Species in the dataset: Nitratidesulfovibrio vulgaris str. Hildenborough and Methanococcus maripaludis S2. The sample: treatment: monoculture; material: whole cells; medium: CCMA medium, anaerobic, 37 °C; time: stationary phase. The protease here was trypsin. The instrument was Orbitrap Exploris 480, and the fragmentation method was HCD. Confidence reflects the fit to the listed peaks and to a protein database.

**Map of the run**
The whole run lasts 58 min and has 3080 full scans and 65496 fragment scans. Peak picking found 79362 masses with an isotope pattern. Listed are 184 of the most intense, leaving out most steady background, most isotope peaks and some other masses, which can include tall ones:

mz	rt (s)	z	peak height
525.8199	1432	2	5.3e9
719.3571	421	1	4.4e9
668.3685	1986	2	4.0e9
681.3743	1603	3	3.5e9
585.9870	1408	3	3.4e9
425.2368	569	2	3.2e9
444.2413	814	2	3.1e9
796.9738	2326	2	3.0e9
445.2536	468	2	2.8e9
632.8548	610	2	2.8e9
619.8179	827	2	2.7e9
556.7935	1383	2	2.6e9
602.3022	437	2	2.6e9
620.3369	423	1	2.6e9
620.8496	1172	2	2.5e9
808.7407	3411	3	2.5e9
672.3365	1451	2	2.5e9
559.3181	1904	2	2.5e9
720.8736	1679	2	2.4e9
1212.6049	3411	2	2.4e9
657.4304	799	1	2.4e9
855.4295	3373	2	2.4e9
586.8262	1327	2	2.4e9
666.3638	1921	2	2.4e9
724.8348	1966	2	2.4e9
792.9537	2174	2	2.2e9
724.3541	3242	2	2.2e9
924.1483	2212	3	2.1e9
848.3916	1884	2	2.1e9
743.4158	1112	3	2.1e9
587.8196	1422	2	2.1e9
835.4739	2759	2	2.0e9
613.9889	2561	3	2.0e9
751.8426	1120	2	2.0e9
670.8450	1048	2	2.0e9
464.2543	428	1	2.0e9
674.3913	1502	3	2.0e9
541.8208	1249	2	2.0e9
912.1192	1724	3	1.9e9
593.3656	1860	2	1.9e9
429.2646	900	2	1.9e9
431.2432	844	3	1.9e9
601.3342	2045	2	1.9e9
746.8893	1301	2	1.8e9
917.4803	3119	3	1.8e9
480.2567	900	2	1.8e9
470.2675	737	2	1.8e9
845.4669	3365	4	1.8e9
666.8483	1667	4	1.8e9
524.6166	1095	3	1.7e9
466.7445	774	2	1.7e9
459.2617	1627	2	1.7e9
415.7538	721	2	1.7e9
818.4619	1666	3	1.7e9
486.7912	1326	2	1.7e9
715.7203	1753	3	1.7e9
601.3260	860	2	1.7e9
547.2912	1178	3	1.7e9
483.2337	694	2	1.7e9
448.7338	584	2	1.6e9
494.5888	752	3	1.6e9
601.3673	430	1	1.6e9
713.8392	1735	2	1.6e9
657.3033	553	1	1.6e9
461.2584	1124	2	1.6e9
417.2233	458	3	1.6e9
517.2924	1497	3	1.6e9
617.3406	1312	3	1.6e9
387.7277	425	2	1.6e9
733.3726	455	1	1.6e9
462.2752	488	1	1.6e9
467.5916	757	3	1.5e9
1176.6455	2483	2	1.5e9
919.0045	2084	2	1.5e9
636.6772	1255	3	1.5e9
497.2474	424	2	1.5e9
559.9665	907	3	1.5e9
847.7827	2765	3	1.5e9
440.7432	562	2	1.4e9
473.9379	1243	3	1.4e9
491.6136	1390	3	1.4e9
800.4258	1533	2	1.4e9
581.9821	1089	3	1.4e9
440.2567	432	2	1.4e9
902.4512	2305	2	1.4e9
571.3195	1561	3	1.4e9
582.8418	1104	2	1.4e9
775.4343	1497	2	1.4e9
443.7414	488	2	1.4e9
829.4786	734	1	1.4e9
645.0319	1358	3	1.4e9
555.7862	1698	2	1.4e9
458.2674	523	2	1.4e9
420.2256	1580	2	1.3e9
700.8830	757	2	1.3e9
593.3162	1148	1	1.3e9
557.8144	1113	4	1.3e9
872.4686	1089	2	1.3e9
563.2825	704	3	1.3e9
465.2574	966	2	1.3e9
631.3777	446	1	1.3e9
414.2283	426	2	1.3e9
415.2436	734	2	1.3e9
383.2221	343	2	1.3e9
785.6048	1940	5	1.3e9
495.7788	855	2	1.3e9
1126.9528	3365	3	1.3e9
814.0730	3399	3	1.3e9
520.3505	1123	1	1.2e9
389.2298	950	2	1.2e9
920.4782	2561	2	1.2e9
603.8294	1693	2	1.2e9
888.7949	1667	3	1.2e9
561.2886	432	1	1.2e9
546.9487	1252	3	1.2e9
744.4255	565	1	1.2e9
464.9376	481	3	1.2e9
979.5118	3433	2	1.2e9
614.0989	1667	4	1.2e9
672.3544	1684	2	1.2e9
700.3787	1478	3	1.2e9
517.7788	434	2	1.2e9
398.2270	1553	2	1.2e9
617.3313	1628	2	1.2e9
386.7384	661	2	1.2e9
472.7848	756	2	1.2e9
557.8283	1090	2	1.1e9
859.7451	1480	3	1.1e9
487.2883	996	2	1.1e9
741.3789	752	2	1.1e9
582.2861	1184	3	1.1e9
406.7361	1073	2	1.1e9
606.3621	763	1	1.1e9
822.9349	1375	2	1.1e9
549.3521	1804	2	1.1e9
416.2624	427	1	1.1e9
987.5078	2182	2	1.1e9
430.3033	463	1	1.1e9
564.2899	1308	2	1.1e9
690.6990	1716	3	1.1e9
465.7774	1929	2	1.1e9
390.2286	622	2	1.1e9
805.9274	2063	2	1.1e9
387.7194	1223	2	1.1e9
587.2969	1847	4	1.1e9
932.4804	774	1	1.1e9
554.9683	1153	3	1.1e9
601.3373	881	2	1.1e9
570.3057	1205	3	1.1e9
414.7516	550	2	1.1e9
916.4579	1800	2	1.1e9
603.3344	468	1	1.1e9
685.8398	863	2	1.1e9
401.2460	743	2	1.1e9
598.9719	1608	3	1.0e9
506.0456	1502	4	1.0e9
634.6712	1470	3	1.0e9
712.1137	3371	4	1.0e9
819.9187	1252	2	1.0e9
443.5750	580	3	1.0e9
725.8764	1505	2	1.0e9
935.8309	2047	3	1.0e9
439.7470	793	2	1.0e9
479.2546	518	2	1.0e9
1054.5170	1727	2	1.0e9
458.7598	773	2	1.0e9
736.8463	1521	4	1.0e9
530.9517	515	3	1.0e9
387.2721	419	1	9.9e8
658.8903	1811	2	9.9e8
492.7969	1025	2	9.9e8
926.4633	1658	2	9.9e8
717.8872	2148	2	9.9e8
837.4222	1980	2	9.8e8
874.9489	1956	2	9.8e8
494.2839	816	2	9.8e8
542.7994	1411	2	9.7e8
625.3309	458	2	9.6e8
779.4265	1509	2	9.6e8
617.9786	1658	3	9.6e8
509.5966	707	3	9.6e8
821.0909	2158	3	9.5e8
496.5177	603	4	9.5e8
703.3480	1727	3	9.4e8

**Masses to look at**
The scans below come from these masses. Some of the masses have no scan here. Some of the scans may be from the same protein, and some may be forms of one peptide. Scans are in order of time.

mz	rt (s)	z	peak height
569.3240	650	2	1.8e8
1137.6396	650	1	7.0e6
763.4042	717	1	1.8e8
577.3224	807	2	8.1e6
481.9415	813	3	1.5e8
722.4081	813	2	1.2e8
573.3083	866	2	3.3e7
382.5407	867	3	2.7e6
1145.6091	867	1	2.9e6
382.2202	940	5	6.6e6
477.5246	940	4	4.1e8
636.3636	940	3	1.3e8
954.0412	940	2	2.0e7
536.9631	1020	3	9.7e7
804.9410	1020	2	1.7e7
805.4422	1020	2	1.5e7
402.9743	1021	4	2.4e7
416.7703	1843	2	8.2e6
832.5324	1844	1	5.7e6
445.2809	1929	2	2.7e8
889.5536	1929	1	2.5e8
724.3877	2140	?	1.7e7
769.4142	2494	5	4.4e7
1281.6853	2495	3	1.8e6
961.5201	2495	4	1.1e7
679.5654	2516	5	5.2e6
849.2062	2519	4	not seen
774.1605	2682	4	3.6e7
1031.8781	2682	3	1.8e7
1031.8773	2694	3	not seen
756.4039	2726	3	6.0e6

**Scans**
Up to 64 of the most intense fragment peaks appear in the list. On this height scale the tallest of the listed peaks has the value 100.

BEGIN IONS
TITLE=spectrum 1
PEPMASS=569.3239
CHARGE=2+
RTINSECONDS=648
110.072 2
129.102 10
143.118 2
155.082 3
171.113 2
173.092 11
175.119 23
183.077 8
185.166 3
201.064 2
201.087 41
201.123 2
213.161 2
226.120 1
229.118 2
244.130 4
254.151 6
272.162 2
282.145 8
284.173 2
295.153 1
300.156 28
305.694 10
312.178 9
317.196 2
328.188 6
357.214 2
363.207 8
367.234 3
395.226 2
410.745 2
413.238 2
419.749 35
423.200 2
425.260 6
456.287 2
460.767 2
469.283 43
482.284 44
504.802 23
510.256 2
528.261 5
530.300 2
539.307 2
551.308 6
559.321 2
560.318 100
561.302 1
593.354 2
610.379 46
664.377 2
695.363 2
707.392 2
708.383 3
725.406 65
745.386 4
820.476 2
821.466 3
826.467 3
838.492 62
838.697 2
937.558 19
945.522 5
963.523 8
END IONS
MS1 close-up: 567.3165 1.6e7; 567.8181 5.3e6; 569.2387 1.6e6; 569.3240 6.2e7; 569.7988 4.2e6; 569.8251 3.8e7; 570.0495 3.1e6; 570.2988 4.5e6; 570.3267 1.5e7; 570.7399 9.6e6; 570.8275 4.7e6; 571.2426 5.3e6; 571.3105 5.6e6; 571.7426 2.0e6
Peak annotations:
- 175.119: y1 +R
- 312.178: y2 +H
- 425.260: y3 +L
- 482.284: y4 +G
- 610.379: y5 +K
- 305.694: y5++
- 725.406: y6 +D
- 363.207: y6++
- 838.492: y7 +L
- 419.749: y7++
- 937.558: y8 +V
- 469.283: y8++
- 504.802: y9++ +A
- 201.087: b2 +EA
- 300.156: b3 +V
- 413.238: b4 +L
- 826.467: b8
- 963.523: b9 +H
- 295.153: y2-NH3
- 593.354: y5-NH3
- 707.392: y6-H2O
- 708.383: y6-NH3
- 820.476: y7-H2O
- 821.466: y7-NH3
- 410.745: y7-H2O++
- 460.767: y8-NH3++
- 183.077: b2-H2O
- 282.145: b3-H2O
- 395.226: b4-H2O
- 510.256: b5-H2O
- 945.522: b9-H2O
- 173.092: a2
- 272.162: a3
- 560.318: precursor-H2O++
- 143.118: int(AV-CO)
- 171.113: int(AV)
- 185.166: int(VL-CO)
- 201.123: int(LD-CO)
- 213.161: int(VL)
- 229.118: int(LD)
- 244.130: int(DK)
- 328.188: int(VLD)
- 357.214: int(LDK)
- 110.072: imm(H)
Possible identities:
  EAVLDKGLHR (confidence 99%)

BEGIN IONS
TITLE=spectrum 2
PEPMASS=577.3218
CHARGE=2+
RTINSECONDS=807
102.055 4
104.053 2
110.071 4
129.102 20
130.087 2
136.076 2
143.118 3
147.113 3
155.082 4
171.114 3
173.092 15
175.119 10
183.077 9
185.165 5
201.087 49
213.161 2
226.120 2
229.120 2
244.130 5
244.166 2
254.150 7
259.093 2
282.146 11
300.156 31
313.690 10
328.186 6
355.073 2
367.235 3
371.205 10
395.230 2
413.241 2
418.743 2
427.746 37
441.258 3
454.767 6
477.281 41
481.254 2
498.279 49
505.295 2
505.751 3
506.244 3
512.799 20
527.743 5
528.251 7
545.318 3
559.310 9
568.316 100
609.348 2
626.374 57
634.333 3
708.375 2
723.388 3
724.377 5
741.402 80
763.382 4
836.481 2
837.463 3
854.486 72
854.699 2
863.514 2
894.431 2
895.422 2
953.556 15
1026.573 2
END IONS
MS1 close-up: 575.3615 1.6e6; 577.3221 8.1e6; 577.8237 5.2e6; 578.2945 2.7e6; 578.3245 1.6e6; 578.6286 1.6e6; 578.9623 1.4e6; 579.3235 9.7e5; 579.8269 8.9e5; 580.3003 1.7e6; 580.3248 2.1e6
Against scan 1, the neutral mass is about 16.00 Da heavier. Shared peaks include that scan's b2, b3, b4 and y1. Shifted by that mass, divided by the ion's charge: that scan's y3 to 441.258, y4 to 498.279, y5 to 626.374, y5++ to 313.690, y6 to 741.402.
Peak annotations:
- 175.119: y1 +R
- 441.258: y3 +LH(ox)
- 498.279: y4 +G
- 626.374: y5 +K
- 313.690: y5++
- 741.402: y6 +D
- 371.205: y6++
- 854.486: y7 +L
- 427.746: y7++
- 953.556: y8 +V
- 477.281: y8++
- 512.799: y9++ +A
- 201.087: b2 +EA
- 300.156: b3 +V
- 413.241: b4 +L
- 481.254: y4-NH3
- 609.348: y5-NH3
- 723.388: y6-H2O
- 724.377: y6-NH3
- 836.481: y7-H2O
- 837.463: y7-NH3
- 418.743: y7-H2O++
- 183.077: b2-H2O
- 282.146: b3-H2O
- 395.230: b4-H2O
- 102.055: a1
- 173.092: a2
- 568.316: precursor-H2O++
- 143.118: int(AV-CO)
- 171.114: int(AV)
- 185.165: int(VL-CO)
- 213.161: int(VL)
- 229.120: int(LD)
- 244.130: int(DK)
- 328.186: int(VLD)
- 110.071: imm(H)
Possible identities:
  EAVLDKGLH(ox)R (confidence 75%)

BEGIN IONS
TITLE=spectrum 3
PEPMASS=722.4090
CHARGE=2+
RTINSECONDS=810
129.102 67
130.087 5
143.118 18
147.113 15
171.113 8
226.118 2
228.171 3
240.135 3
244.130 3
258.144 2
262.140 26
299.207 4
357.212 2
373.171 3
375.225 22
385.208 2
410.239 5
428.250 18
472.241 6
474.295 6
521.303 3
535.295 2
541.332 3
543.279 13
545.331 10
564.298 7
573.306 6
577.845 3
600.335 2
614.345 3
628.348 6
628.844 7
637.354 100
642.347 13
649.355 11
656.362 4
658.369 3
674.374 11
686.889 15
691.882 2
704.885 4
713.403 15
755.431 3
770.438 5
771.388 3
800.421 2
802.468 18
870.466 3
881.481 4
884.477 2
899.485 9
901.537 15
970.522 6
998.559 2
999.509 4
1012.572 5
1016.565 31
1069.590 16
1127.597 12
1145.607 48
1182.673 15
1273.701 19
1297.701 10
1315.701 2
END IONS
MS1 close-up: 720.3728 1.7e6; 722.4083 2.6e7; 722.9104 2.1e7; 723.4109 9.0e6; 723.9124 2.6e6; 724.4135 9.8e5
Peak annotations:
- 147.113: y1 +K
- 262.140: y2 +D
- 375.225: y3 +L
- 474.295: y4 +V
- 545.331: y5 +A
- 674.374: y6 +E
- 802.468: y7 +K
- 901.537: y8 +V
- 1016.565: y9 +D
- 1145.607: y10 +E
- 573.306: y10++
- 1273.701: y11 +K
- 637.354: y11++
- 686.889: y12++ +V
- 171.113: b2 +AV
- 299.207: b3 +K
- 428.250: b4 +E
- 543.279: b5 +D
- 642.347: b6 +V
- 770.438: b7 +K
- 899.485: b8 +E
- 970.522: b9 +A
- 1069.590: b10 +V
- 535.295: b10++
- 1182.673: b11 +L
- 1297.701: b12 +D
- 649.355: b12++
- 129.102: y1-H2O
- 130.087: y1-NH3
- 244.130: y2-H2O
- 357.212: y3-H2O
- 656.362: y6-H2O
- 998.559: y9-H2O
- 1127.597: y10-H2O
- 564.298: y10-H2O++
- 628.348: y11-H2O++
- 628.844: y11-NH3++
- 410.239: b4-H2O
- 881.481: b8-H2O
- 143.118: a2
- 713.403: precursor-H2O++
- 228.171: int(VK)
- 240.135: int(KE-H2O)
- 258.144: int(KE)
- 373.171: int(KED)
- 472.241: int(VKED)
Possible identities:
  AVKEDVKEAVLDK (confidence 99%)

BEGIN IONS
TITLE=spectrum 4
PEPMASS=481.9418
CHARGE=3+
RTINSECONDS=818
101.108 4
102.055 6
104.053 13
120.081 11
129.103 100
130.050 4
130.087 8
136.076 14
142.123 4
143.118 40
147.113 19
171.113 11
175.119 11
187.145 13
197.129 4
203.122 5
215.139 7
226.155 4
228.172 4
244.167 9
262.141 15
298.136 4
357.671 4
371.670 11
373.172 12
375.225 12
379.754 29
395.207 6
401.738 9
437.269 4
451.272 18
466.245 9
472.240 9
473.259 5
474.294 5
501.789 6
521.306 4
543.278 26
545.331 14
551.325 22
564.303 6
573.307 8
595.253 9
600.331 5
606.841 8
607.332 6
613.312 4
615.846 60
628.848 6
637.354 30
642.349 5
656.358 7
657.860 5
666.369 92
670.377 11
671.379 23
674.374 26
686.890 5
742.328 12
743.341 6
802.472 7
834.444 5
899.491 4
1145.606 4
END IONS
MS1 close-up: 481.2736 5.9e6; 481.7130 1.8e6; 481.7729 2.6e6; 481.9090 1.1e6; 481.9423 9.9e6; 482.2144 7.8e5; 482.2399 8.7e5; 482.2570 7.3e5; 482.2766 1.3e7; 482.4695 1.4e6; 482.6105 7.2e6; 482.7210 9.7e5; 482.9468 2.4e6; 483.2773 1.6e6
The same neutral mass as scan 3, at another charge and at about the same time. Recurring here: scan 3's y4, y5, y6, y7, y10, y10++, y11++ and y12++.
Peak annotations:
- 147.113: y1 +K
- 262.141: y2 +D
- 375.225: y3 +L
- 474.294: y4 +V
- 545.331: y5 +A
- 674.374: y6 +E
- 802.472: y7 +K
- 401.738: y7++
- 451.272: y8++ +V
- 1145.606: y10 +ED
- 573.307: y10++
- 637.354: y11++ +K
- 686.890: y12++ +V
- 171.113: b2 +AV
- 543.278: b5 +KED
- 642.349: b6 +V
- 899.491: b8 +KE
- 129.103: y1-H2O
- 130.087: y1-NH3
- 656.358: y6-H2O
- 564.303: y10-H2O++
- 628.848: y11-NH3++
- 143.118: a2
- 373.172: int(KED)
- 472.240: int(VKED)
- 101.108: imm(K)
- 102.055: imm(E)
Possible identities:
  AVKEDVKEAVLDK (confidence 99%)

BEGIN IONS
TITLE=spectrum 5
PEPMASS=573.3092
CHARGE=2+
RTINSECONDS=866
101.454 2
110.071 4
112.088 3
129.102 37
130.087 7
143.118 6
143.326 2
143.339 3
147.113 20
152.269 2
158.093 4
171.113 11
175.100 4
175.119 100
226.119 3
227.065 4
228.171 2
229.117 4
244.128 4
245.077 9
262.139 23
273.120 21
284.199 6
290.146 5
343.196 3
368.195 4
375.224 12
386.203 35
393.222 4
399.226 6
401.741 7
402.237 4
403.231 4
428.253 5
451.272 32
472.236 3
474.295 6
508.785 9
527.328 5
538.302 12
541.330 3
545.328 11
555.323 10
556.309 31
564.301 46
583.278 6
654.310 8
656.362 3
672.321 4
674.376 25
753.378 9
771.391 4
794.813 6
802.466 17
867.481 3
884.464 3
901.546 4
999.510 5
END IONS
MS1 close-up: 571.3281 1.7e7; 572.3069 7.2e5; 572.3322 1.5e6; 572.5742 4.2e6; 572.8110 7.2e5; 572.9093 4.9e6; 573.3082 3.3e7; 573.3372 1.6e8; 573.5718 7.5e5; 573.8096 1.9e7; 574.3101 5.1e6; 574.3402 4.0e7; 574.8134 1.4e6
Compared with scan 3, the neutral mass is about 298.20 Da lighter. Recurring here: that scan's y1, y2, y3, y4, y5, y6, y7 and y8. Shifted by that mass, divided by the ion's charge: scan 3's b5 to 245.077 (b2 here), b7 to 472.236 (b4 here), b9 to 672.321 (b6 here), b10 to 771.391 (b7 here), b10++ to 386.203 (b7++ here).
Peak annotations:
- 147.113: y1 +K
- 262.139: y2 +D
- 375.224: y3 +L
- 474.295: y4 +V
- 545.328: y5 +A
- 674.376: y6 +E
- 802.466: y7 +K
- 401.741: y7++
- 901.546: y8 +V
- 451.272: y8++
- 508.785: y9++ +D
- 245.077: b2 +ED
- 472.236: b4 +VK
- 672.321: b6 +EA
- 771.391: b7 +V
- 386.203: b7++
- 884.464: b8 +L
- 999.510: b9 +D
- 129.102: y1-H2O
- 130.087: y1-NH3
- 244.128: y2-H2O
- 527.328: y5-H2O
- 656.362: y6-H2O
- 393.222: y7-NH3++
- 227.065: b2-H2O
- 583.278: b5-H2O
- 654.310: b6-H2O
- 753.378: b7-H2O
- 564.301: precursor-H2O++
- 143.118: int(AV-CO)
- 171.113: int(AV)
- 228.171: int(VK)
- 229.117: int(LD)
- 284.199: int(AVL)
- 343.196: int(DVK)
- 399.226: int(AVLD)
- 428.253: int(VKEA)
Possible identities:
  EDVKEAVLDK (confidence 99%)

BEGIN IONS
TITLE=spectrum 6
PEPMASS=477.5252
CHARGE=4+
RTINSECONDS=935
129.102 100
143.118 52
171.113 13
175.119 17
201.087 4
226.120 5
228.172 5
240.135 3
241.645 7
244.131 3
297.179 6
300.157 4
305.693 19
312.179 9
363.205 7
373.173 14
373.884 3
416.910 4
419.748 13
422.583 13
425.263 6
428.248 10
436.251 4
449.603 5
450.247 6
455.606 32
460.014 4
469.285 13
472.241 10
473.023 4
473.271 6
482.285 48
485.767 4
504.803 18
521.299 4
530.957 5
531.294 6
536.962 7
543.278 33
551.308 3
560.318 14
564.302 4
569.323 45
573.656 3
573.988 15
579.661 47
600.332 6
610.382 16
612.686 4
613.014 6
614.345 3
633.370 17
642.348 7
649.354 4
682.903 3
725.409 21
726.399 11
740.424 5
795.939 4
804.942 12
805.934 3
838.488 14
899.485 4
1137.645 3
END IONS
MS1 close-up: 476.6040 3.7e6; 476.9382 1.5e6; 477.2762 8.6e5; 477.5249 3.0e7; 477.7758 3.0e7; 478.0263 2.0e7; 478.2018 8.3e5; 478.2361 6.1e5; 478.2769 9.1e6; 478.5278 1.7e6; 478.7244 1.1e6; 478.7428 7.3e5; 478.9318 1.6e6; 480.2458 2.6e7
Relative to scan 4, this peptide measures about 463.27 Da heavier. Recurring here: that scan's b2, b5, b6 and b8. Shifted by that mass, divided by the ion's charge: scan 4's y1 to 610.382 (y5 here), y2 to 725.409 (y6 here), y3 to 838.488 (y7 here), y6 to 1137.645 (y10 here), y7++ to 633.370 (y11++ here).
Peak annotations:
- 175.119: y1 +R
- 312.179: y2 +H
- 425.263: y3 +L
- 482.285: y4 +G
- 241.645: y4++
- 610.382: y5 +K
- 305.693: y5++
- 725.409: y6 +D
- 363.205: y6++
- 838.488: y7 +L
- 419.748: y7++
- 469.285: y8++ +V
- 504.803: y9++ +A
- 1137.645: y10 +E
- 569.323: y10++
- 633.370: y11++ +K
- 422.583: y11+++
- 682.903: y12++ +V
- 455.606: y12+++
- 740.424: y13++ +D
- 804.942: y14++ +E
- 536.962: y14+++
- 579.661: y15+++ +K
- 612.686: y16+++ +V
- 171.113: b2 +AV
- 428.248: b4 +KE
- 543.278: b5 +D
- 642.348: b6 +V
- 899.485: b8 +KE
- 450.247: b8++
- 485.767: b9++ +A
- 649.354: b12++ +VLD
- 297.179: y5-NH3++
- 560.318: y10-H2O++
- 795.939: y14-H2O++
- 143.118: a2
- 473.023: precursor-H2O++++
- 473.271: precursor-NH3++++
- 201.087: int(EA)
- 228.172: int(VK)
- 244.131: int(DK)
- 300.157: int(EAV)
- 373.173: int(KED)
- 472.241: int(VKED)
- 613.014: y16+++ isotope
Possible identities:
  AVKEDVKEAVLDKGLHR (confidence 99%)

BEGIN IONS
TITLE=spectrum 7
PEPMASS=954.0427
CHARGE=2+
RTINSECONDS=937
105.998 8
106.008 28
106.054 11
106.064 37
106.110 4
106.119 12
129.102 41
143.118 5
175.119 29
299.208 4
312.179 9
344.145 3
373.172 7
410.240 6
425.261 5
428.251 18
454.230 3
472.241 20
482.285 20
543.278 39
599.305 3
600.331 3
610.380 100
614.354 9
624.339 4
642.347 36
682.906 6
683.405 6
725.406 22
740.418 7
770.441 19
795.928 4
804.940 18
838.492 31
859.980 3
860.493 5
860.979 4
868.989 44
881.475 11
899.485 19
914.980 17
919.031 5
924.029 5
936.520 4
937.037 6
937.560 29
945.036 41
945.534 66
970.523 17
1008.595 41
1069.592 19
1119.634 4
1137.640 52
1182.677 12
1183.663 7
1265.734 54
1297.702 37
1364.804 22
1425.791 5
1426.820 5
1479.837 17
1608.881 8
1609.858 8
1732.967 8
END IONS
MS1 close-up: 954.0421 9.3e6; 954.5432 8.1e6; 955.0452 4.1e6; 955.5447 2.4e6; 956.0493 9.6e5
The same neutral mass as scan 6, in a different charge state and at about the same time. Recurring here: scan 6's y4, y5, y6, y7, y10, y12++, y13++ and y14++.
Peak annotations:
- 175.119: y1 +R
- 312.179: y2 +H
- 425.261: y3 +L
- 482.285: y4 +G
- 610.380: y5 +K
- 725.406: y6 +D
- 838.492: y7 +L
- 937.560: y8 +V
- 1008.595: y9 +A
- 1137.640: y10 +E
- 1265.734: y11 +K
- 1364.804: y12 +V
- 682.906: y12++
- 1479.837: y13 +D
- 740.418: y13++
- 1608.881: y14 +E
- 804.940: y14++
- 868.989: y15++ +K
- 299.208: b3 +AVK
- 428.251: b4 +E
- 543.278: b5 +D
- 642.347: b6 +V
- 770.441: b7 +K
- 899.485: b8 +E
- 970.523: b9 +A
- 1069.592: b10 +V
- 1182.677: b11 +L
- 1297.702: b12 +D
- 1425.791: b13 +K
- 1732.967: b16 +GLH
- 1119.634: y10-H2O
- 795.928: y14-H2O++
- 859.980: y15-H2O++
- 410.240: b4-H2O
- 624.339: b6-H2O
- 881.475: b8-H2O
- 143.118: a2
- 614.354: a6
- 945.036: precursor-H2O++
- 945.534: precursor-NH3++
- 344.145: int(EDV)
- 373.172: int(KED)
- 472.241: int(VKED)
- 683.405: y12++ isotope
Possible identities:
  AVKEDVKEAVLDKGLHR (confidence 99%)

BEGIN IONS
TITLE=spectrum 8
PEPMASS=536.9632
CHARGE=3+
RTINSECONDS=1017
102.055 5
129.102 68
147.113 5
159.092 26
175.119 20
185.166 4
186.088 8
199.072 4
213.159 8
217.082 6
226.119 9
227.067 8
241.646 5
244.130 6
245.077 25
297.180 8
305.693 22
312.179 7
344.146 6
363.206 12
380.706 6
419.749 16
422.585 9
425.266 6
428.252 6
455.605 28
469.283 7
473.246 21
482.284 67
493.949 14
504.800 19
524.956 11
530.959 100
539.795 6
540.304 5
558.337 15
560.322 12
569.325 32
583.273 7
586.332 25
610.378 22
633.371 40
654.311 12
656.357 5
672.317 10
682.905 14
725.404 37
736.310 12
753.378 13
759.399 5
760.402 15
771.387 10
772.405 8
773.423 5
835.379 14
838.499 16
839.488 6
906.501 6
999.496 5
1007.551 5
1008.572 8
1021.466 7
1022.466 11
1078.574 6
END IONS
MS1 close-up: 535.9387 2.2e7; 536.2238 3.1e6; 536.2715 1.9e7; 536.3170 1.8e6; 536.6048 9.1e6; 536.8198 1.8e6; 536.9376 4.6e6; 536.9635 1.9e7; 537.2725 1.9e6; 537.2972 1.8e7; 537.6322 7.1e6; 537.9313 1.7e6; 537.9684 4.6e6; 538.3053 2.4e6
Against scan 7, the neutral mass is about 298.20 Da lighter. The peaks in common include scan 7's y1, y2, y3, y4, y5, y6, y7 and y12++. Moved by the same mass: scan 7's b5 to 245.077 (b2 here), b6 to 344.146 (b3 here), b9 to 672.317 (b6 here), b10 to 771.387 (b7 here), b12 to 999.496 (b9 here).
Peak annotations:
- 175.119: y1 +R
- 312.179: y2 +H
- 425.266: y3 +L
- 482.284: y4 +G
- 241.646: y4++
- 610.378: y5 +K
- 305.693: y5++
- 725.404: y6 +D
- 363.206: y6++
- 838.499: y7 +L
- 419.749: y7++
- 469.283: y8++ +V
- 504.800: y9++ +A
- 569.325: y10++ +E
- 633.371: y11++ +K
- 422.585: y11+++
- 682.905: y12++ +V
- 455.605: y12+++
- 493.949: y13+++ +D
- 245.077: b2 +ED
- 344.146: b3 +V
- 672.317: b6 +KEA
- 771.387: b7 +V
- 999.496: b9 +LD
- 297.180: y5-NH3++
- 560.322: y10-H2O++
- 227.067: b2-H2O
- 583.273: b5-H2O
- 654.311: b6-H2O
- 753.378: b7-H2O
- 102.055: a1
- 217.082: a2
- 530.959: precursor-H2O+++
- 185.166: int(VL-CO)
- 213.159: int(VL)
- 244.130: int(DK)
- 428.252: int(VKEA)
Possible identities:
  EDVKEAVLDKGLHR (confidence 99%)

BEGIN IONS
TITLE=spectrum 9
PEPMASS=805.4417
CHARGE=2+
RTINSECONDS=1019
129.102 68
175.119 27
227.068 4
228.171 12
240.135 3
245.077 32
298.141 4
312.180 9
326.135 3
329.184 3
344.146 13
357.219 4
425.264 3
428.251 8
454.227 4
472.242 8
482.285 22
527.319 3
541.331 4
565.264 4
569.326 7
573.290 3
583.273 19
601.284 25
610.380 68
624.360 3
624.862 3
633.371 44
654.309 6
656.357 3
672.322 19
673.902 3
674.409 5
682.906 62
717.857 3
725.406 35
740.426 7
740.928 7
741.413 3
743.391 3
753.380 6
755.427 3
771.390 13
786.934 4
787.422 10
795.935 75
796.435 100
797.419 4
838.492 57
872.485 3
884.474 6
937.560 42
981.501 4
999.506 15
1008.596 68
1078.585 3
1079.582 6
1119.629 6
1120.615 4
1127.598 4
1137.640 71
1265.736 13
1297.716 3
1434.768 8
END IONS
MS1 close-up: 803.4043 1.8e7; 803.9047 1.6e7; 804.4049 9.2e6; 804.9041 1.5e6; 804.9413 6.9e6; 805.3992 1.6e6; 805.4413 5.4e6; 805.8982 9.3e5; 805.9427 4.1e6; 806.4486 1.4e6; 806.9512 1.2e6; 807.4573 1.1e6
Peak annotations:
- 175.119: y1 +R
- 312.180: y2 +H
- 425.264: y3 +L
- 482.285: y4 +G
- 610.380: y5 +K
- 725.406: y6 +D
- 838.492: y7 +L
- 937.560: y8 +V
- 1008.596: y9 +A
- 1137.640: y10 +E
- 569.326: y10++
- 1265.736: y11 +K
- 633.371: y11++
- 682.906: y12++ +V
- 740.426: y13++ +D
- 245.077: b2 +ED
- 344.146: b3 +V
- 472.242: b4 +K
- 601.284: b5 +E
- 672.322: b6 +A
- 771.390: b7 +V
- 884.474: b8 +L
- 999.506: b9 +D
- 1127.598: b10 +K
- 1434.768: b13 +GLH
- 1119.629: y10-H2O
- 1120.615: y10-NH3
- 624.360: y11-H2O++
- 624.862: y11-NH3++
- 673.902: y12-H2O++
- 227.068: b2-H2O
- 326.135: b3-H2O
- 454.227: b4-H2O
- 583.273: b5-H2O
- 654.309: b6-H2O
- 753.380: b7-H2O
- 573.290: a5
- 743.391: a7
- 795.935: precursor-H2O++
- 796.435: precursor-NH3++
- 228.171: int(VK)
- 329.184: int(KEA)
- 428.251: int(VKEA)
- 674.409: y12-H2O++ isotope
- 740.928: y13++ isotope
Possible identities:
  EDVKEAVLDKGLHR selected as M+1 (confidence 99%)

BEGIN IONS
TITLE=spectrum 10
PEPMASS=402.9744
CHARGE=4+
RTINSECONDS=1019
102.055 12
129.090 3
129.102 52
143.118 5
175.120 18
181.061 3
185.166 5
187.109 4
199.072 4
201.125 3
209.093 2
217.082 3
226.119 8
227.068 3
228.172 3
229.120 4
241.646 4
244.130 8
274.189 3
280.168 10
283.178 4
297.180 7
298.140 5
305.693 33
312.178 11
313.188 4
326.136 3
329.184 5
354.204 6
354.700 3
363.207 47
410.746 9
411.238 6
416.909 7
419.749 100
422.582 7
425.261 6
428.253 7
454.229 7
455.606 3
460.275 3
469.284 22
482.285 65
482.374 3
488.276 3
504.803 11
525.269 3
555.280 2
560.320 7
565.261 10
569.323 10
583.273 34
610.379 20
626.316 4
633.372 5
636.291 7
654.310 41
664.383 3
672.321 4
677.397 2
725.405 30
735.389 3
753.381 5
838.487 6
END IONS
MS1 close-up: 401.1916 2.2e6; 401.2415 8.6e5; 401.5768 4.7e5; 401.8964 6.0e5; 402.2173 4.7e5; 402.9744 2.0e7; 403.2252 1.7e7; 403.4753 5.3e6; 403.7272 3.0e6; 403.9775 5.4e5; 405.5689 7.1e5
The same neutral mass as scan 8, in a different charge state and at about the same time. The peaks in common include that scan's y7, y7++, y8++, y9++, y10++, y11++, y11+++ and y12+++.
Peak annotations:
- 175.120: y1 +R
- 312.178: y2 +H
- 425.261: y3 +L
- 482.285: y4 +G
- 241.646: y4++
- 610.379: y5 +K
- 305.693: y5++
- 725.405: y6 +D
- 363.207: y6++
- 838.487: y7 +L
- 419.749: y7++
- 280.168: y7+++
- 469.284: y8++ +V
- 313.188: y8+++
- 504.803: y9++ +A
- 569.323: y10++ +E
- 633.372: y11++ +K
- 422.582: y11+++
- 455.606: y12+++ +V
- 672.321: b6
- 297.180: y5-NH3++
- 354.204: y6-H2O++
- 410.746: y7-H2O++
- 411.238: y7-NH3++
- 460.275: y8-H2O++
- 560.320: y10-H2O++
- 227.068: b2-H2O
- 326.136: b3-H2O
- 454.229: b4-H2O
- 583.273: b5-H2O
- 654.310: b6-H2O
- 753.381: b7-H2O
- 102.055: a1
- 217.082: a2
- 201.125: int(LD-CO)
- 228.172: int(VK)
- 229.120: int(LD)
- 244.130: int(DK)
- 329.184: int(KEA)
- 428.253: int(VKEA)
Possible identities:
  EDVKEAVLDKGLHR (confidence 99%)

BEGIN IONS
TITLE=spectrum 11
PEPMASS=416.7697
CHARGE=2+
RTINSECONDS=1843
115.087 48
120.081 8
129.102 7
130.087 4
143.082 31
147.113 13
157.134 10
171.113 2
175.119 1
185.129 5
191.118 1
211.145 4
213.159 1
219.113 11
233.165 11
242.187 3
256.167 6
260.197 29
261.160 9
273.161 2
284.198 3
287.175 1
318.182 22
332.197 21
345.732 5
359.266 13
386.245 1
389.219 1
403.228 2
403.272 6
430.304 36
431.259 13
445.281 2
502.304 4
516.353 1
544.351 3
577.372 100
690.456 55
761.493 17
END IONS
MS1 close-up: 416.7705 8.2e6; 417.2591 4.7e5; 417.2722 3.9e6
Peak annotations:
- 147.113: y1 +K
- 260.197: y2 +L
- 359.266: y3 +V
- 430.304: y4 +A
- 577.372: y5 +F
- 690.456: y6 +I
- 345.732: y6++
- 761.493: y7 +A
- 143.082: b2 +AA
- 256.167: b3 +I
- 129.102: y1-H2O
- 130.087: y1-NH3
- 242.187: y2-H2O
- 115.087: a2
- 157.134: int(AI-CO)
- 171.113: int(AV)
- 185.129: int(AI)
- 191.118: int(FA-CO)
- 213.159: int(VL)
- 219.113: int(FA)
- 233.165: int(IF-CO)
- 261.160: int(IF)
- 284.198: int(AVL)
- 318.182: int(FAV)
- 332.197: int(AIF)
- 120.081: imm(F)
Possible identities:
  AAIFAVLK (confidence 99%)

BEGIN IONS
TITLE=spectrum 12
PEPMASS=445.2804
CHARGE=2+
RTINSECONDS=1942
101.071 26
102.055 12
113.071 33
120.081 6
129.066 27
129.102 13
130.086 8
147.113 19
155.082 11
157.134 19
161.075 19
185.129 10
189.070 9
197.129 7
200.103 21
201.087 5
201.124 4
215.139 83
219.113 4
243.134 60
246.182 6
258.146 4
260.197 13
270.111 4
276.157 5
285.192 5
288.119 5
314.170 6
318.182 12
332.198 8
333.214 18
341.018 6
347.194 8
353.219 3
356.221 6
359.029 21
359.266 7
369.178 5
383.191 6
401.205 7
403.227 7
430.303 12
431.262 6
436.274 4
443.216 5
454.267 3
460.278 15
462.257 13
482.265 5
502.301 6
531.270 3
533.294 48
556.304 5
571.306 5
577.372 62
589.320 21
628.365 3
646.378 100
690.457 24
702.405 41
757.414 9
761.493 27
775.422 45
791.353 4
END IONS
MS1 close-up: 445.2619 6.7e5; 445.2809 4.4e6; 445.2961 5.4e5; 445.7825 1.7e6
Relative to scan 11, the neutral mass is about 57.02 Da heavier. Shared peaks include scan 11's y1, y2, y3, y4, y5, y6 and y7. Moved by the same mass: scan 11's b2 to 200.103 (b3 here).
Peak annotations:
- 147.113: y1 +K
- 260.197: y2 +L
- 359.266: y3 +V
- 430.303: y4 +A
- 577.372: y5 +F
- 690.457: y6 +I
- 761.493: y7 +A
- 129.066: b2 +GA
- 200.103: b3 +A
- 129.102: y1-H2O
- 130.086: y1-NH3
- 101.071: a2
- 436.274: precursor-H2O++
- 318.182: int(FAV)
- 332.198: int(AIF)
- 120.081: imm(F)
Possible identities:
  GAAIFAVLK (confidence 99%)

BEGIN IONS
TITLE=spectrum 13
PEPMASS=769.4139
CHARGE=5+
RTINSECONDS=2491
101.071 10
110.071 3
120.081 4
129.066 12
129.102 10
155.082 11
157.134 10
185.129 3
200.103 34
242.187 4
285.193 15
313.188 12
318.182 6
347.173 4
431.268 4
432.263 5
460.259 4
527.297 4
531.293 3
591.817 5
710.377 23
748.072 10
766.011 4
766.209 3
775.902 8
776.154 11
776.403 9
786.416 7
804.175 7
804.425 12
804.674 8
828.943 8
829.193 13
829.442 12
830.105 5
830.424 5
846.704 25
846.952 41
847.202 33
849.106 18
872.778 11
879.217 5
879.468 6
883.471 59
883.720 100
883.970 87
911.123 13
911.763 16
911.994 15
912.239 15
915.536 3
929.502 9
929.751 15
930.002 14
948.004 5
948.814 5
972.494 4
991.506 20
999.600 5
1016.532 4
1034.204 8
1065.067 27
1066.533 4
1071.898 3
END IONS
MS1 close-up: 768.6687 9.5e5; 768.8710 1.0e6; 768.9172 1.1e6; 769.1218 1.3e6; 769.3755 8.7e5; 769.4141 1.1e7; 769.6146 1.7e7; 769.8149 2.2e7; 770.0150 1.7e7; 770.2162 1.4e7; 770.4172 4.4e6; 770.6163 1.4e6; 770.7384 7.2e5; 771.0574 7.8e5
Peak annotations:
- 527.297: y9++
- 591.817: y10++ +E
- 948.004: y17++
- 1016.532: y18++ +H
- 1065.067: y19++ +P
- 710.377: y19+++
- 748.072: y20+++ +I
- 786.416: y21+++ +D
- 830.105: y22+++ +M
- 849.106: y23+++ +G
- 872.778: y24+++ +A
- 911.123: y25+++ +D
- 948.814: y26+++ +L
- 972.494: y27+++ +A
- 991.506: y28+++ +G
- 1034.204: y29+++ +K
- 1071.898: y30+++ +L
- 129.066: b2 +GA
- 200.103: b3 +A
- 313.188: b4 +I
- 460.259: b5 +F
- 531.293: b6 +A
- 999.600: b11
- 129.102: y1-H2O
- 101.071: a2
- 285.193: a4
- 432.263: a5
- 766.011: precursor-NH3^5
- 318.182: int(FAV)
- 431.268: int(IFAV)
- 110.071: imm(H)
- 120.081: imm(F)
- 766.209: precursor-NH3^5 isotope
Possible identities:
  GAAIFAVLKGALDAGMDIPHGDKIIADEERLNGTHVK (confidence 99%)

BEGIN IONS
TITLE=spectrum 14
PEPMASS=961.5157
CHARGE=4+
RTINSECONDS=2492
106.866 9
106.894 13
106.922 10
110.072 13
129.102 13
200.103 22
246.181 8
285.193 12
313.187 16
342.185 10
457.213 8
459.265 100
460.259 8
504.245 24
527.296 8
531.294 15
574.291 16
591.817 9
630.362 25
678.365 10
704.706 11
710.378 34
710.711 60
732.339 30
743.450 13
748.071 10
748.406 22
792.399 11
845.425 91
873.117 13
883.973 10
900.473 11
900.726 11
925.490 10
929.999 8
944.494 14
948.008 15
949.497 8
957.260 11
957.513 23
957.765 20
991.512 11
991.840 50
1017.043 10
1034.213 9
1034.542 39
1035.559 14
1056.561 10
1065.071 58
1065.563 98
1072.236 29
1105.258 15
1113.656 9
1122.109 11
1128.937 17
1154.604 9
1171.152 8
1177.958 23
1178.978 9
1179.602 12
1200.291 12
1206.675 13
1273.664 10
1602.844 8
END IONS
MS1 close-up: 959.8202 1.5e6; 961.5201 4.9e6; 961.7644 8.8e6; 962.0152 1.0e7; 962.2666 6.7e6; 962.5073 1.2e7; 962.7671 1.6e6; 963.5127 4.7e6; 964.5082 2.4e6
Same neutral mass as scan 13, at another charge and at about the same time. The peaks in common include scan 13's y9++, y10++, y17++, y19++, y19+++, y20+++, y28+++ and y29+++.
Peak annotations:
- 246.181: y2 +VK
- 527.296: y9++
- 591.817: y10++ +E
- 948.008: y17++
- 1065.071: y19++ +PH
- 710.378: y19+++
- 748.071: y20+++ +I
- 991.512: y28+++
- 1034.213: y29+++ +K
- 200.103: b3 +GAA
- 313.187: b4 +I
- 460.259: b5 +F
- 531.294: b6 +A
- 630.362: b7 +V
- 743.450: b8 +L
- 129.102: y1-H2O
- 1056.561: y19-NH3++
- 285.193: a4
- 957.260: precursor-NH3++++
- 457.213: int(MDIP)
- 110.072: imm(H)
- 710.711: y19+++ isotope
- 748.406: y20+++ isotope
- 957.513: precursor-NH3++++ isotope
- 957.765: precursor-NH3++++ 2nd isotope
Possible identities:
  GAAIFAVLKGALDAGMDIPHGDKIIADEERLNGTHVK (confidence 90%)

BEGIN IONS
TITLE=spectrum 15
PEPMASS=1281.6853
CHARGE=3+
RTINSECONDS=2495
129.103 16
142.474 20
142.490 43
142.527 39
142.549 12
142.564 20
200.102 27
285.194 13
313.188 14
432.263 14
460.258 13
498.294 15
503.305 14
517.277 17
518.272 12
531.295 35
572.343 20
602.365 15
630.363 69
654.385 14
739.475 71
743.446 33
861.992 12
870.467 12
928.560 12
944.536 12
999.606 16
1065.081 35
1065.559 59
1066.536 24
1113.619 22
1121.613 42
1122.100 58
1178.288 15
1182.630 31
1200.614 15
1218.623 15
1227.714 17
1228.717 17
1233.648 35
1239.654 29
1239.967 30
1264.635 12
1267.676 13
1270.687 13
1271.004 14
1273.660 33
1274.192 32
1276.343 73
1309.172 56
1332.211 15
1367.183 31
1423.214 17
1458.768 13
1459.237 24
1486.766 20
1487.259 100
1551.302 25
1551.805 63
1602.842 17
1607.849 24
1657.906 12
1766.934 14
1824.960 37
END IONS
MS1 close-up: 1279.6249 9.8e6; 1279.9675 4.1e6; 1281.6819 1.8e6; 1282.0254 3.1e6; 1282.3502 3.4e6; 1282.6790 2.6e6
The same neutral mass as scan 14, at another charge and at about the same time. Recurring here: that scan's b3, b4, b5, b6, b7 and b8.
Peak annotations:
- 1182.630: y10
- 861.992: y15++
- 1121.613: y20++
- 1486.766: y28++
- 200.102: b3 +GAA
- 313.188: b4 +I
- 460.258: b5 +F
- 531.295: b6 +A
- 630.363: b7 +V
- 743.446: b8 +L
- 928.560: b10 +KG
- 999.606: b11 +A
- 1227.714: b13 +LD
- 129.103: y1-H2O
- 1264.635: y23-NH3++
- 285.194: a4
- 432.263: a5
- 602.365: a7
- 1228.717: b13 isotope
Possible identities:
  GAAIFAVLKGALDAGMDIPHGDKIIADEERLNGTHVK (confidence 90%)

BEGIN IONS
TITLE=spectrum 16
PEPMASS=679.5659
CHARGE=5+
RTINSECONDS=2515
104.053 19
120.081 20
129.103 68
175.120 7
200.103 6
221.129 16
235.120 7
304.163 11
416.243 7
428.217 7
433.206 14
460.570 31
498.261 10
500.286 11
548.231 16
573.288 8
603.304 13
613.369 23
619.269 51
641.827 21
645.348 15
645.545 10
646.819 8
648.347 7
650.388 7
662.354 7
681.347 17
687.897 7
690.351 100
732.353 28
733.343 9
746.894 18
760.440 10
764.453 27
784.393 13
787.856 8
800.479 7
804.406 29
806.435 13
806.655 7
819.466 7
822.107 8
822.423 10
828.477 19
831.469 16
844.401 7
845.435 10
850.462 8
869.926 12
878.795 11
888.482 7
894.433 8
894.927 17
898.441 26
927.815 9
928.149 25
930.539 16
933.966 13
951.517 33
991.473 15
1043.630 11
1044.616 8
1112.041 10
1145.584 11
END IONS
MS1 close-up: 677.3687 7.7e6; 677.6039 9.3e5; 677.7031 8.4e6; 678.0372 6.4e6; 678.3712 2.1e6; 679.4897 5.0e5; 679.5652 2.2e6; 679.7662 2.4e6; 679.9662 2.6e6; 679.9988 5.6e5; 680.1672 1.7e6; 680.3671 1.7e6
Peak annotations:
- 175.120: y1 +R
- 304.163: y2 +E
- 433.206: y3 +E
- 548.231: y4 +D
- 619.269: y5 +A
- 732.353: y6 +I
- 845.435: y7 +I
- 1145.584: y10 +GDK
- 573.288: y10++
- 641.827: y11++ +H
- 428.217: y11+++
- 690.351: y12++ +P
- 460.570: y12+++
- 746.894: y13++ +I
- 498.261: y13+++
- 804.406: y14++ +D
- 869.926: y15++ +M
- 898.441: y16++ +G
- 933.966: y17++ +A
- 991.473: y18++ +D
- 1112.041: y21++ +GAL
- 784.393: y22+++ +K
- 878.795: y25+++ +AVL
- 927.815: y26+++ +F
- 500.286: b6
- 613.369: b7 +I
- 760.440: b8 +F
- 831.469: b9 +A
- 416.243: b9++
- 930.539: b10 +V
- 1043.630: b11 +L
- 650.388: b14++ +KGA
- 764.453: b16++ +LD
- 828.477: b18++ +AG
- 951.517: b20++ +MD
- 850.462: b26+++
- 681.347: y12-H2O++
- 819.466: b18-H2O++
- 200.103: int(GAA)
- 235.120: int(PH)
- 648.347: int(PHGDKI)
- 104.053: imm(M)
- 120.081: imm(F)
- 928.149: y26+++ isotope
Possible identities:
  ATKGAAIFAVLKGALDAGMDIPHGDKIIADEER (confidence 99%)

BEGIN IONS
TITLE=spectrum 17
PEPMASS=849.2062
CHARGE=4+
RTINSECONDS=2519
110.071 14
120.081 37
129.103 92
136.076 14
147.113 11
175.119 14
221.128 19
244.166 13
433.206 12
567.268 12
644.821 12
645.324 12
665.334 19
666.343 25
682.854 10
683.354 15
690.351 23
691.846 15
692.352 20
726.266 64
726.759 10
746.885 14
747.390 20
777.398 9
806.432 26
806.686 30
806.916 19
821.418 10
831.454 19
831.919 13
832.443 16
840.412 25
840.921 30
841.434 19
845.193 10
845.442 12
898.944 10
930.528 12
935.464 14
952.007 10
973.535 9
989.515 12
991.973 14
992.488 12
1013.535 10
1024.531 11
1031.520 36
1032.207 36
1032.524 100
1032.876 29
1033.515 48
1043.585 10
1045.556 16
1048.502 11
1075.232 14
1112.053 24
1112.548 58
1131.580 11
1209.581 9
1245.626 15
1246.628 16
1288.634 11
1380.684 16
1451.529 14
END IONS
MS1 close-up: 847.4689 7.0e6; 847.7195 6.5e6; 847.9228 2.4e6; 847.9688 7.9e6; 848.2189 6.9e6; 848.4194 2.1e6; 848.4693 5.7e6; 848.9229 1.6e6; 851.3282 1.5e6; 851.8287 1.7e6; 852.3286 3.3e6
The same neutral mass as scan 16, in a different charge state and at about the same time. The peaks in common include scan 16's b10, y1, y3, y7, y12++, y13++ and y21++.
Peak annotations:
- 175.119: y1 +R
- 433.206: y3 +EE
- 845.442: y7
- 973.535: y8 +K
- 690.351: y12++
- 746.885: y13++ +I
- 1112.053: y21++
- 930.528: b10
- 110.071: imm(H)
- 120.081: imm(F)
- 747.390: y13++ isotope
- 1112.548: y21++ isotope
Possible identities:
  ATKGAAIFAVLKGALDAGMDIPHGDKIIADEER (confidence 90%)

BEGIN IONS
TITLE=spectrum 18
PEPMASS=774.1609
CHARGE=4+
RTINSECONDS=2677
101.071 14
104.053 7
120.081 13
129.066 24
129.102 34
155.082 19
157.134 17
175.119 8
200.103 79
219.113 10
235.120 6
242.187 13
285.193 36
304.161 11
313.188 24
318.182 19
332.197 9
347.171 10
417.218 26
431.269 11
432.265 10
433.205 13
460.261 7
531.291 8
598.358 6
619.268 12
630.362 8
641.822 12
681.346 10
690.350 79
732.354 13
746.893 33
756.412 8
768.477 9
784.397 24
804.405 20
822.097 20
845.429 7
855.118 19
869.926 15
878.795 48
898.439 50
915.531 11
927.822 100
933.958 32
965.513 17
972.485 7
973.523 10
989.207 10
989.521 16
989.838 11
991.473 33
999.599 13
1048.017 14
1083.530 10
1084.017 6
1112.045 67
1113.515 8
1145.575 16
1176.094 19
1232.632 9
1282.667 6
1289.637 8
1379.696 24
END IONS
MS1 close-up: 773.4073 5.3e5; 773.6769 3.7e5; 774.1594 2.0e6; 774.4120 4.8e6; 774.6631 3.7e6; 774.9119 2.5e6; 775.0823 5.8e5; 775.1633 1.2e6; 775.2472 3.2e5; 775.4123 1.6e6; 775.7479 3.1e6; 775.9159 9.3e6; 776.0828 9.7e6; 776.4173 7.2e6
Relative to scan 16, the neutral mass is about 300.18 Da lighter. Recurring here: scan 16's y15++, y16++, y17++, y18++, y21++, y22+++, y25+++ and y26+++. Moved by the same mass: that scan's b6 to 200.103 (b3 here), b7 to 313.188 (b4 here), b8 to 460.261 (b5 here), b9 to 531.291 (b6 here), b10 to 630.362 (b7 here).
Peak annotations:
- 175.119: y1 +R
- 304.161: y2 +E
- 433.205: y3 +E
- 619.268: y5 +AD
- 732.354: y6 +I
- 845.429: y7 +I
- 973.523: y8 +K
- 1145.575: y10 +GD
- 641.822: y11++ +H
- 1379.696: y12 +P
- 690.350: y12++
- 746.893: y13++ +I
- 804.405: y14++ +D
- 869.926: y15++ +M
- 898.439: y16++ +G
- 933.958: y17++ +A
- 991.473: y18++ +D
- 1048.017: y19++ +L
- 1083.530: y20++ +A
- 1112.045: y21++ +G
- 1176.094: y22++ +K
- 784.397: y22+++
- 1232.632: y23++ +L
- 822.097: y23+++
- 855.118: y24+++ +V
- 878.795: y25+++ +A
- 927.822: y26+++ +F
- 965.513: y27+++ +I
- 129.066: b2 +GA
- 200.103: b3 +A
- 313.188: b4 +I
- 460.261: b5 +F
- 531.291: b6 +A
- 630.362: b7 +V
- 999.599: b11
- 681.346: y12-H2O++
- 101.071: a2
- 285.193: a4
- 432.265: a5
- 219.113: int(FA)
- 235.120: int(PH)
- 242.187: int(LK)
- 318.182: int(FAV)
- 332.197: int(AIF)
- 431.269: int(IFAV)
- 104.053: imm(M)
- 120.081: imm(F)
Possible identities:
  GAAIFAVLKGALDAGMDIPHGDKIIADEER (confidence 99%)

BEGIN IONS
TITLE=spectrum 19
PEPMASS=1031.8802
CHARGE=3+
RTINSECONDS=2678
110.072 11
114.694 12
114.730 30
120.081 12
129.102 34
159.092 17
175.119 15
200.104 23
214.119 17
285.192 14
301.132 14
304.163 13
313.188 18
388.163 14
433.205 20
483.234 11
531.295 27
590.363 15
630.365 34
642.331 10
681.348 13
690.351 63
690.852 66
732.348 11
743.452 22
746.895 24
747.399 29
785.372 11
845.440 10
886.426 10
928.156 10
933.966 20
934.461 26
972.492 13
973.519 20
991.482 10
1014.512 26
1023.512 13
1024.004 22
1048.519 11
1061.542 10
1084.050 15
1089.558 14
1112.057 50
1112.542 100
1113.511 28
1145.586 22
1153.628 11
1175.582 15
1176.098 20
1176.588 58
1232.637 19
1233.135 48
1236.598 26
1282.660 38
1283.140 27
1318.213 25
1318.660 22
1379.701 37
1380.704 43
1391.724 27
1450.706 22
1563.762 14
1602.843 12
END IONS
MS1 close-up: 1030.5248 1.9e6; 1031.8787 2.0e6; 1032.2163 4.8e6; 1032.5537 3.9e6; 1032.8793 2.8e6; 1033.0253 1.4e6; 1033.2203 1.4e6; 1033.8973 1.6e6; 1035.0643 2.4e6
The same neutral mass as scan 18, in a different charge state and at about the same time. The peaks in common include scan 18's y12, y12++, y13++, y17++, y18++, y21++, y22++ and y23++.
Peak annotations:
- 175.119: y1 +R
- 304.163: y2 +E
- 433.205: y3 +E
- 732.348: y6 +IAD
- 845.440: y7 +I
- 1145.586: y10 +GDK
- 1282.660: y11 +H
- 1379.701: y12 +P
- 690.351: y12++
- 746.895: y13++ +I
- 933.966: y17++
- 991.482: y18++ +D
- 1112.057: y21++ +GAL
- 1176.098: y22++ +K
- 1232.637: y23++ +L
- 200.104: b3 +GAA
- 313.188: b4 +I
- 531.295: b6 +FA
- 630.365: b7 +V
- 743.452: b8 +L
- 301.132: y5-H2O++
- 681.348: y12-H2O++
- 285.192: a4
- 110.072: imm(H)
- 120.081: imm(F)
- 690.852: y12++ isotope
- 747.399: y13++ isotope
- 934.461: y17++ isotope
- 1233.135: y23++ isotope
- 1380.704: y12 isotope
Possible identities:
  GAAIFAVLKGALDAGMDIPHGDKIIADEER (confidence 99%)

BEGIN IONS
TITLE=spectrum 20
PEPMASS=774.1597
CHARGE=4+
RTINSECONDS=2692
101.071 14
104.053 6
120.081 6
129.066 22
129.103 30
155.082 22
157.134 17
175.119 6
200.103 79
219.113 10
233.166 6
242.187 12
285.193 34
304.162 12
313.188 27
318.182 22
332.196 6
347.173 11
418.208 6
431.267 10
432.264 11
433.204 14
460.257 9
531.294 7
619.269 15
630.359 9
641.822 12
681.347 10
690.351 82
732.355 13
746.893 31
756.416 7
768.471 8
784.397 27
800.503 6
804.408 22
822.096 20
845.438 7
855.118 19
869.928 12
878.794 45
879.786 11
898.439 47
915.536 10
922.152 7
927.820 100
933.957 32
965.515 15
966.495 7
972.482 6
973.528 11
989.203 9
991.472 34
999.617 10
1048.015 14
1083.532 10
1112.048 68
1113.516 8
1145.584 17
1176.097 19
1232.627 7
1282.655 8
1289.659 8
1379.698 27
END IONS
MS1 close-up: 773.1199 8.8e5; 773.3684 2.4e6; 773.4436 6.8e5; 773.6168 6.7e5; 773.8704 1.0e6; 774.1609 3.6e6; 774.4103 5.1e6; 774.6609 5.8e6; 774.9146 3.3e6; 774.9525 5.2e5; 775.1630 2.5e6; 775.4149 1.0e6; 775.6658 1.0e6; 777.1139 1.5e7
The same precursor as scan 18 and at about the same time. Recurring here: scan 18's y22++, y22+++, y23++, y23+++, y24+++, y25+++, y26+++ and y27+++.
Peak annotations:
- 175.119: y1 +R
- 304.162: y2 +E
- 433.204: y3 +E
- 619.269: y5 +AD
- 732.355: y6 +I
- 845.438: y7 +I
- 973.528: y8 +K
- 1145.584: y10 +GD
- 1282.655: y11 +H
- 641.822: y11++
- 1379.698: y12 +P
- 690.351: y12++
- 746.893: y13++ +I
- 804.408: y14++ +D
- 869.928: y15++ +M
- 898.439: y16++ +G
- 933.957: y17++ +A
- 991.472: y18++ +D
- 1048.015: y19++ +L
- 1083.532: y20++ +A
- 1112.048: y21++ +G
- 1176.097: y22++ +K
- 784.397: y22+++
- 1232.627: y23++ +L
- 822.096: y23+++
- 855.118: y24+++ +V
- 878.794: y25+++ +A
- 927.820: y26+++ +F
- 965.515: y27+++ +I
- 129.066: b2 +GA
- 200.103: b3 +A
- 313.188: b4 +I
- 460.257: b5 +F
- 531.294: b6 +A
- 630.359: b7 +V
- 681.347: y12-H2O++
- 101.071: a2
- 285.193: a4
- 432.264: a5
- 219.113: int(FA)
- 242.187: int(LK)
- 318.182: int(FAV)
- 332.196: int(AIF)
- 431.267: int(IFAV)
- 104.053: imm(M)
- 120.081: imm(F)
Possible identities:
  GAAIFAVLKGALDAGMDIPHGDKIIADEER (confidence 99%)

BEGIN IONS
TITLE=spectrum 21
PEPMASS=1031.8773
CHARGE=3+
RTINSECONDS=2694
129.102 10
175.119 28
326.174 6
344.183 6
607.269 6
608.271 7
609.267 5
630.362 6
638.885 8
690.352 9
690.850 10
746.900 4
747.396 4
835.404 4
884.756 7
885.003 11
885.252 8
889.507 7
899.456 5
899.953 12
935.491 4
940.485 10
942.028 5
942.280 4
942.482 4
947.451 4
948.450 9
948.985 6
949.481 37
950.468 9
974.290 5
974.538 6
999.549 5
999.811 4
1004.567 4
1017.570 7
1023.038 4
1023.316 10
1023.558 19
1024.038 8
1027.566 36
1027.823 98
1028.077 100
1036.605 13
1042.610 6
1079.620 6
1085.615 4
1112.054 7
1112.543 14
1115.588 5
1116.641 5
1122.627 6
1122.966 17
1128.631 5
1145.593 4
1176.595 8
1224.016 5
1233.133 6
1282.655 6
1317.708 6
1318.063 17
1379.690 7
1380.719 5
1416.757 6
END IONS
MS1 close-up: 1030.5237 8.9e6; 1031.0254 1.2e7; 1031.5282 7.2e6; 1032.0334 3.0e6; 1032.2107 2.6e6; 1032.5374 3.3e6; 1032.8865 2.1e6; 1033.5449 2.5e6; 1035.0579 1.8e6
The same neutral mass as scan 20, in a different charge state and at about the same time. Recurring here: that scan's b7, y1, y10, y11, y12, y12++, y13++ and y21++.
Peak annotations:
- 175.119: y1 +R
- 1145.593: y10
- 1282.655: y11 +H
- 1379.690: y12 +P
- 690.352: y12++
- 746.900: y13++ +I
- 1112.054: y21++
- 1317.708: y25++
- 630.362: b7
- 690.850: y12++ isotope
- 747.396: y13++ isotope
Possible identities:
  GAAIFAVLKGALDAGMDIPHGDKIIADEER (confidence 60%)

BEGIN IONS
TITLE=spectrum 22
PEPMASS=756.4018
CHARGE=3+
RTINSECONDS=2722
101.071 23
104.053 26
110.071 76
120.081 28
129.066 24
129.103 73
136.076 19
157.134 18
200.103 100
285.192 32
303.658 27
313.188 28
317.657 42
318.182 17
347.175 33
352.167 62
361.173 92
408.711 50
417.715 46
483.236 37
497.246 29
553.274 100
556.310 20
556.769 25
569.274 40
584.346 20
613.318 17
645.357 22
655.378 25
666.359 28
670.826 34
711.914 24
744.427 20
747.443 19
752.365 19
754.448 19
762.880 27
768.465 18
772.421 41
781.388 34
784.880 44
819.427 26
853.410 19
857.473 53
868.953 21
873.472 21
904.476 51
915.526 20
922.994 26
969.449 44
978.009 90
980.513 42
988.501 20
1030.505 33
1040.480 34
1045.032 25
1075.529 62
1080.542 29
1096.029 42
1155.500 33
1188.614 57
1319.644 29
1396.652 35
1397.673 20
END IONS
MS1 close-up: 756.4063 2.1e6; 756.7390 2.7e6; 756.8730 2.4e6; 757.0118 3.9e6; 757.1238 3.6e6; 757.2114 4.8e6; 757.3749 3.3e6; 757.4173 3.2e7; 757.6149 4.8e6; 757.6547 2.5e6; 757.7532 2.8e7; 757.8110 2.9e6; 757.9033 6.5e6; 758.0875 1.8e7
Compared with scan 20, the neutral mass is about 826.43 Da lighter. Shared peaks include scan 20's b2, b3 and b4. Shifted by that mass, divided by the ion's charge: scan 20's y12 to 553.274 (y5 here), y22++ to 762.880 (y15++ here), y23++ to 819.427 (y16++ here).
Peak annotations:
- 553.274: y5
- 666.359: y6 +I
- 781.388: y7 +D
- 969.449: y9 +GM
- 1040.480: y10 +A
- 1155.500: y11 +D
- 1396.652: y14 +GAL
- 762.880: y15++ +K
- 819.427: y16++ +L
- 868.953: y17++ +V
- 904.476: y18++ +A
- 978.009: y19++ +F
- 129.066: b2 +GA
- 200.103: b3 +A
- 313.188: b4 +I
- 129.103: y1-H2O
- 101.071: a2
- 285.192: a4
- 318.182: int(FAV)
- 104.053: imm(M)
- 110.071: imm(H)
- 120.081: imm(F)
Possible identities:
  GAAIFAVLKGALDAGMDIPHGDK (confidence 99%)
Further peaks fit a co-eluting peptide: REPGGHSIMFLDIDHMISDEVLDEIR, charge 4, m/z 756.87; its peaks: b5 497.246, y5 645.357, y6 744.427, y7 873.472, y8 988.501, y9 1075.529, y10 1188.614

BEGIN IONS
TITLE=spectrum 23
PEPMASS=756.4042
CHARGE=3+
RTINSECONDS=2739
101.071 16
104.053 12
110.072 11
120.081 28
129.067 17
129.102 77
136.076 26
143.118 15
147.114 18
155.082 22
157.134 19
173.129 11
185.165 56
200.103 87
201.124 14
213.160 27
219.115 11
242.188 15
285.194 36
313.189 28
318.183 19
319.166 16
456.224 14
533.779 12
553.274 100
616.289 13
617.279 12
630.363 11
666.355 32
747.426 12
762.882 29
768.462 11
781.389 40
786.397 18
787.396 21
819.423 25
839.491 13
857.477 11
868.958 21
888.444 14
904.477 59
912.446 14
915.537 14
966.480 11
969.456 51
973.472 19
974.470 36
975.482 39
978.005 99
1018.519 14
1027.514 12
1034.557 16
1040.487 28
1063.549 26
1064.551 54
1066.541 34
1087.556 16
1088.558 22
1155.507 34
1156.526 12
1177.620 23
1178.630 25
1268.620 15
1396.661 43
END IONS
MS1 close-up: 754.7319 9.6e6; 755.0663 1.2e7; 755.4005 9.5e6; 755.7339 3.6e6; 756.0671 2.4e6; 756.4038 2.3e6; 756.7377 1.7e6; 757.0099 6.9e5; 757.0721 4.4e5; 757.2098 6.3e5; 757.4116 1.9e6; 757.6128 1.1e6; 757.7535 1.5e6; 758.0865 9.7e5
Same precursor as scan 22 and at about the same time. Shared peaks include that scan's y10, y11, y14, y15++, y16++, y17++, y18++ and y19++.
Peak annotations:
- 147.114: y1 +K
- 319.166: y3 +GD
- 456.224: y4 +H
- 553.274: y5 +P
- 666.355: y6 +I
- 781.389: y7 +D
- 969.456: y9 +GM
- 1040.487: y10 +A
- 1155.507: y11 +D
- 1396.661: y14 +GAL
- 762.882: y15++ +K
- 819.423: y16++ +L
- 868.958: y17++ +V
- 904.477: y18++ +A
- 978.005: y19++ +F
- 1034.557: y20++ +I
- 129.067: b2 +GA
- 200.103: b3 +A
- 313.189: b4 +I
- 630.363: b7 +FAV
- 129.102: y1-H2O
- 101.071: a2
- 285.194: a4
- 185.165: int(VL-CO)
- 213.160: int(VL)
- 219.115: int(FA)
- 242.188: int(LK)
- 318.183: int(FAV)
- 104.053: imm(M)
- 110.072: imm(H)
- 120.081: imm(F)
Possible identities:
  GAAIFAVLKGALDAGMDIPHGDK (confidence 99%)

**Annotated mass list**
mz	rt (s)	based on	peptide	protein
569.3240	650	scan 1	EAVLDKGLHR	rpl18
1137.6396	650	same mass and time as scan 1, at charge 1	EAVLDKGLHR	rpl18
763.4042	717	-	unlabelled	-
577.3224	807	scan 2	EAVLDKGLH(ox)R (uncertain)	rpl18, if the peptide is right
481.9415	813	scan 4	AVKEDVKEAVLDK	rpl18
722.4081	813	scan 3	AVKEDVKEAVLDK	rpl18
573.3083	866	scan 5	EDVKEAVLDK	rpl18
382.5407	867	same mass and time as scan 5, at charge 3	EDVKEAVLDK	rpl18
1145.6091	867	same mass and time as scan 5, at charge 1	EDVKEAVLDK	rpl18
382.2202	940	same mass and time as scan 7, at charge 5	AVKEDVKEAVLDKGLHR	rpl18
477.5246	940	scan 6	AVKEDVKEAVLDKGLHR	rpl18
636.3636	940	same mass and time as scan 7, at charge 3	AVKEDVKEAVLDKGLHR	rpl18
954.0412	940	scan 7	AVKEDVKEAVLDKGLHR	rpl18
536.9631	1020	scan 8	EDVKEAVLDKGLHR	rpl18
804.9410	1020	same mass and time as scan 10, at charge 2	EDVKEAVLDKGLHR	rpl18
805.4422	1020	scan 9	EDVKEAVLDKGLHR selected as M+1	rpl18
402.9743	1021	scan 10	EDVKEAVLDKGLHR	rpl18
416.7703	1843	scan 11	AAIFAVLK	rpl18
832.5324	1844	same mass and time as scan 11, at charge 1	AAIFAVLK	rpl18
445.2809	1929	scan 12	GAAIFAVLK	rpl18
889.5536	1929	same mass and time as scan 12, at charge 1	GAAIFAVLK	rpl18
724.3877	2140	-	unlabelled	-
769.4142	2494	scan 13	GAAIFAVLKGALDAGMDIPHGDKIIADEERLNGTHVK	rpl18
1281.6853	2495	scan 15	GAAIFAVLKGALDAGMDIPHGDKIIADEERLNGTHVK	rpl18
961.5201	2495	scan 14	GAAIFAVLKGALDAGMDIPHGDKIIADEERLNGTHVK	rpl18
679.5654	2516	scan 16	ATKGAAIFAVLKGALDAGMDIPHGDKIIADEER	rpl18
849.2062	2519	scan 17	ATKGAAIFAVLKGALDAGMDIPHGDKIIADEER	rpl18
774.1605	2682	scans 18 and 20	GAAIFAVLKGALDAGMDIPHGDKIIADEER	rpl18
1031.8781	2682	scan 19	GAAIFAVLKGALDAGMDIPHGDKIIADEER	rpl18
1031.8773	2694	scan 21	GAAIFAVLKGALDAGMDIPHGDKIIADEER (uncertain)	rpl18, if the peptide is right
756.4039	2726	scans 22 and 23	GAAIFAVLKGALDAGMDIPHGDK	rpl18

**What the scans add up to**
- Scans 1, 3, 4, 5, 6, 7, 8, 9, 10, 11, 12, 13, 14, 15, 16, 17, 18, 19, 20, 22 and 23: 11 peptides of Large ribosomal subunit protein uL18 (rpl18, Q6LXD4). These scans cover residues 93-149 of its 193 residues. Scans 2 and 21 may belong here too.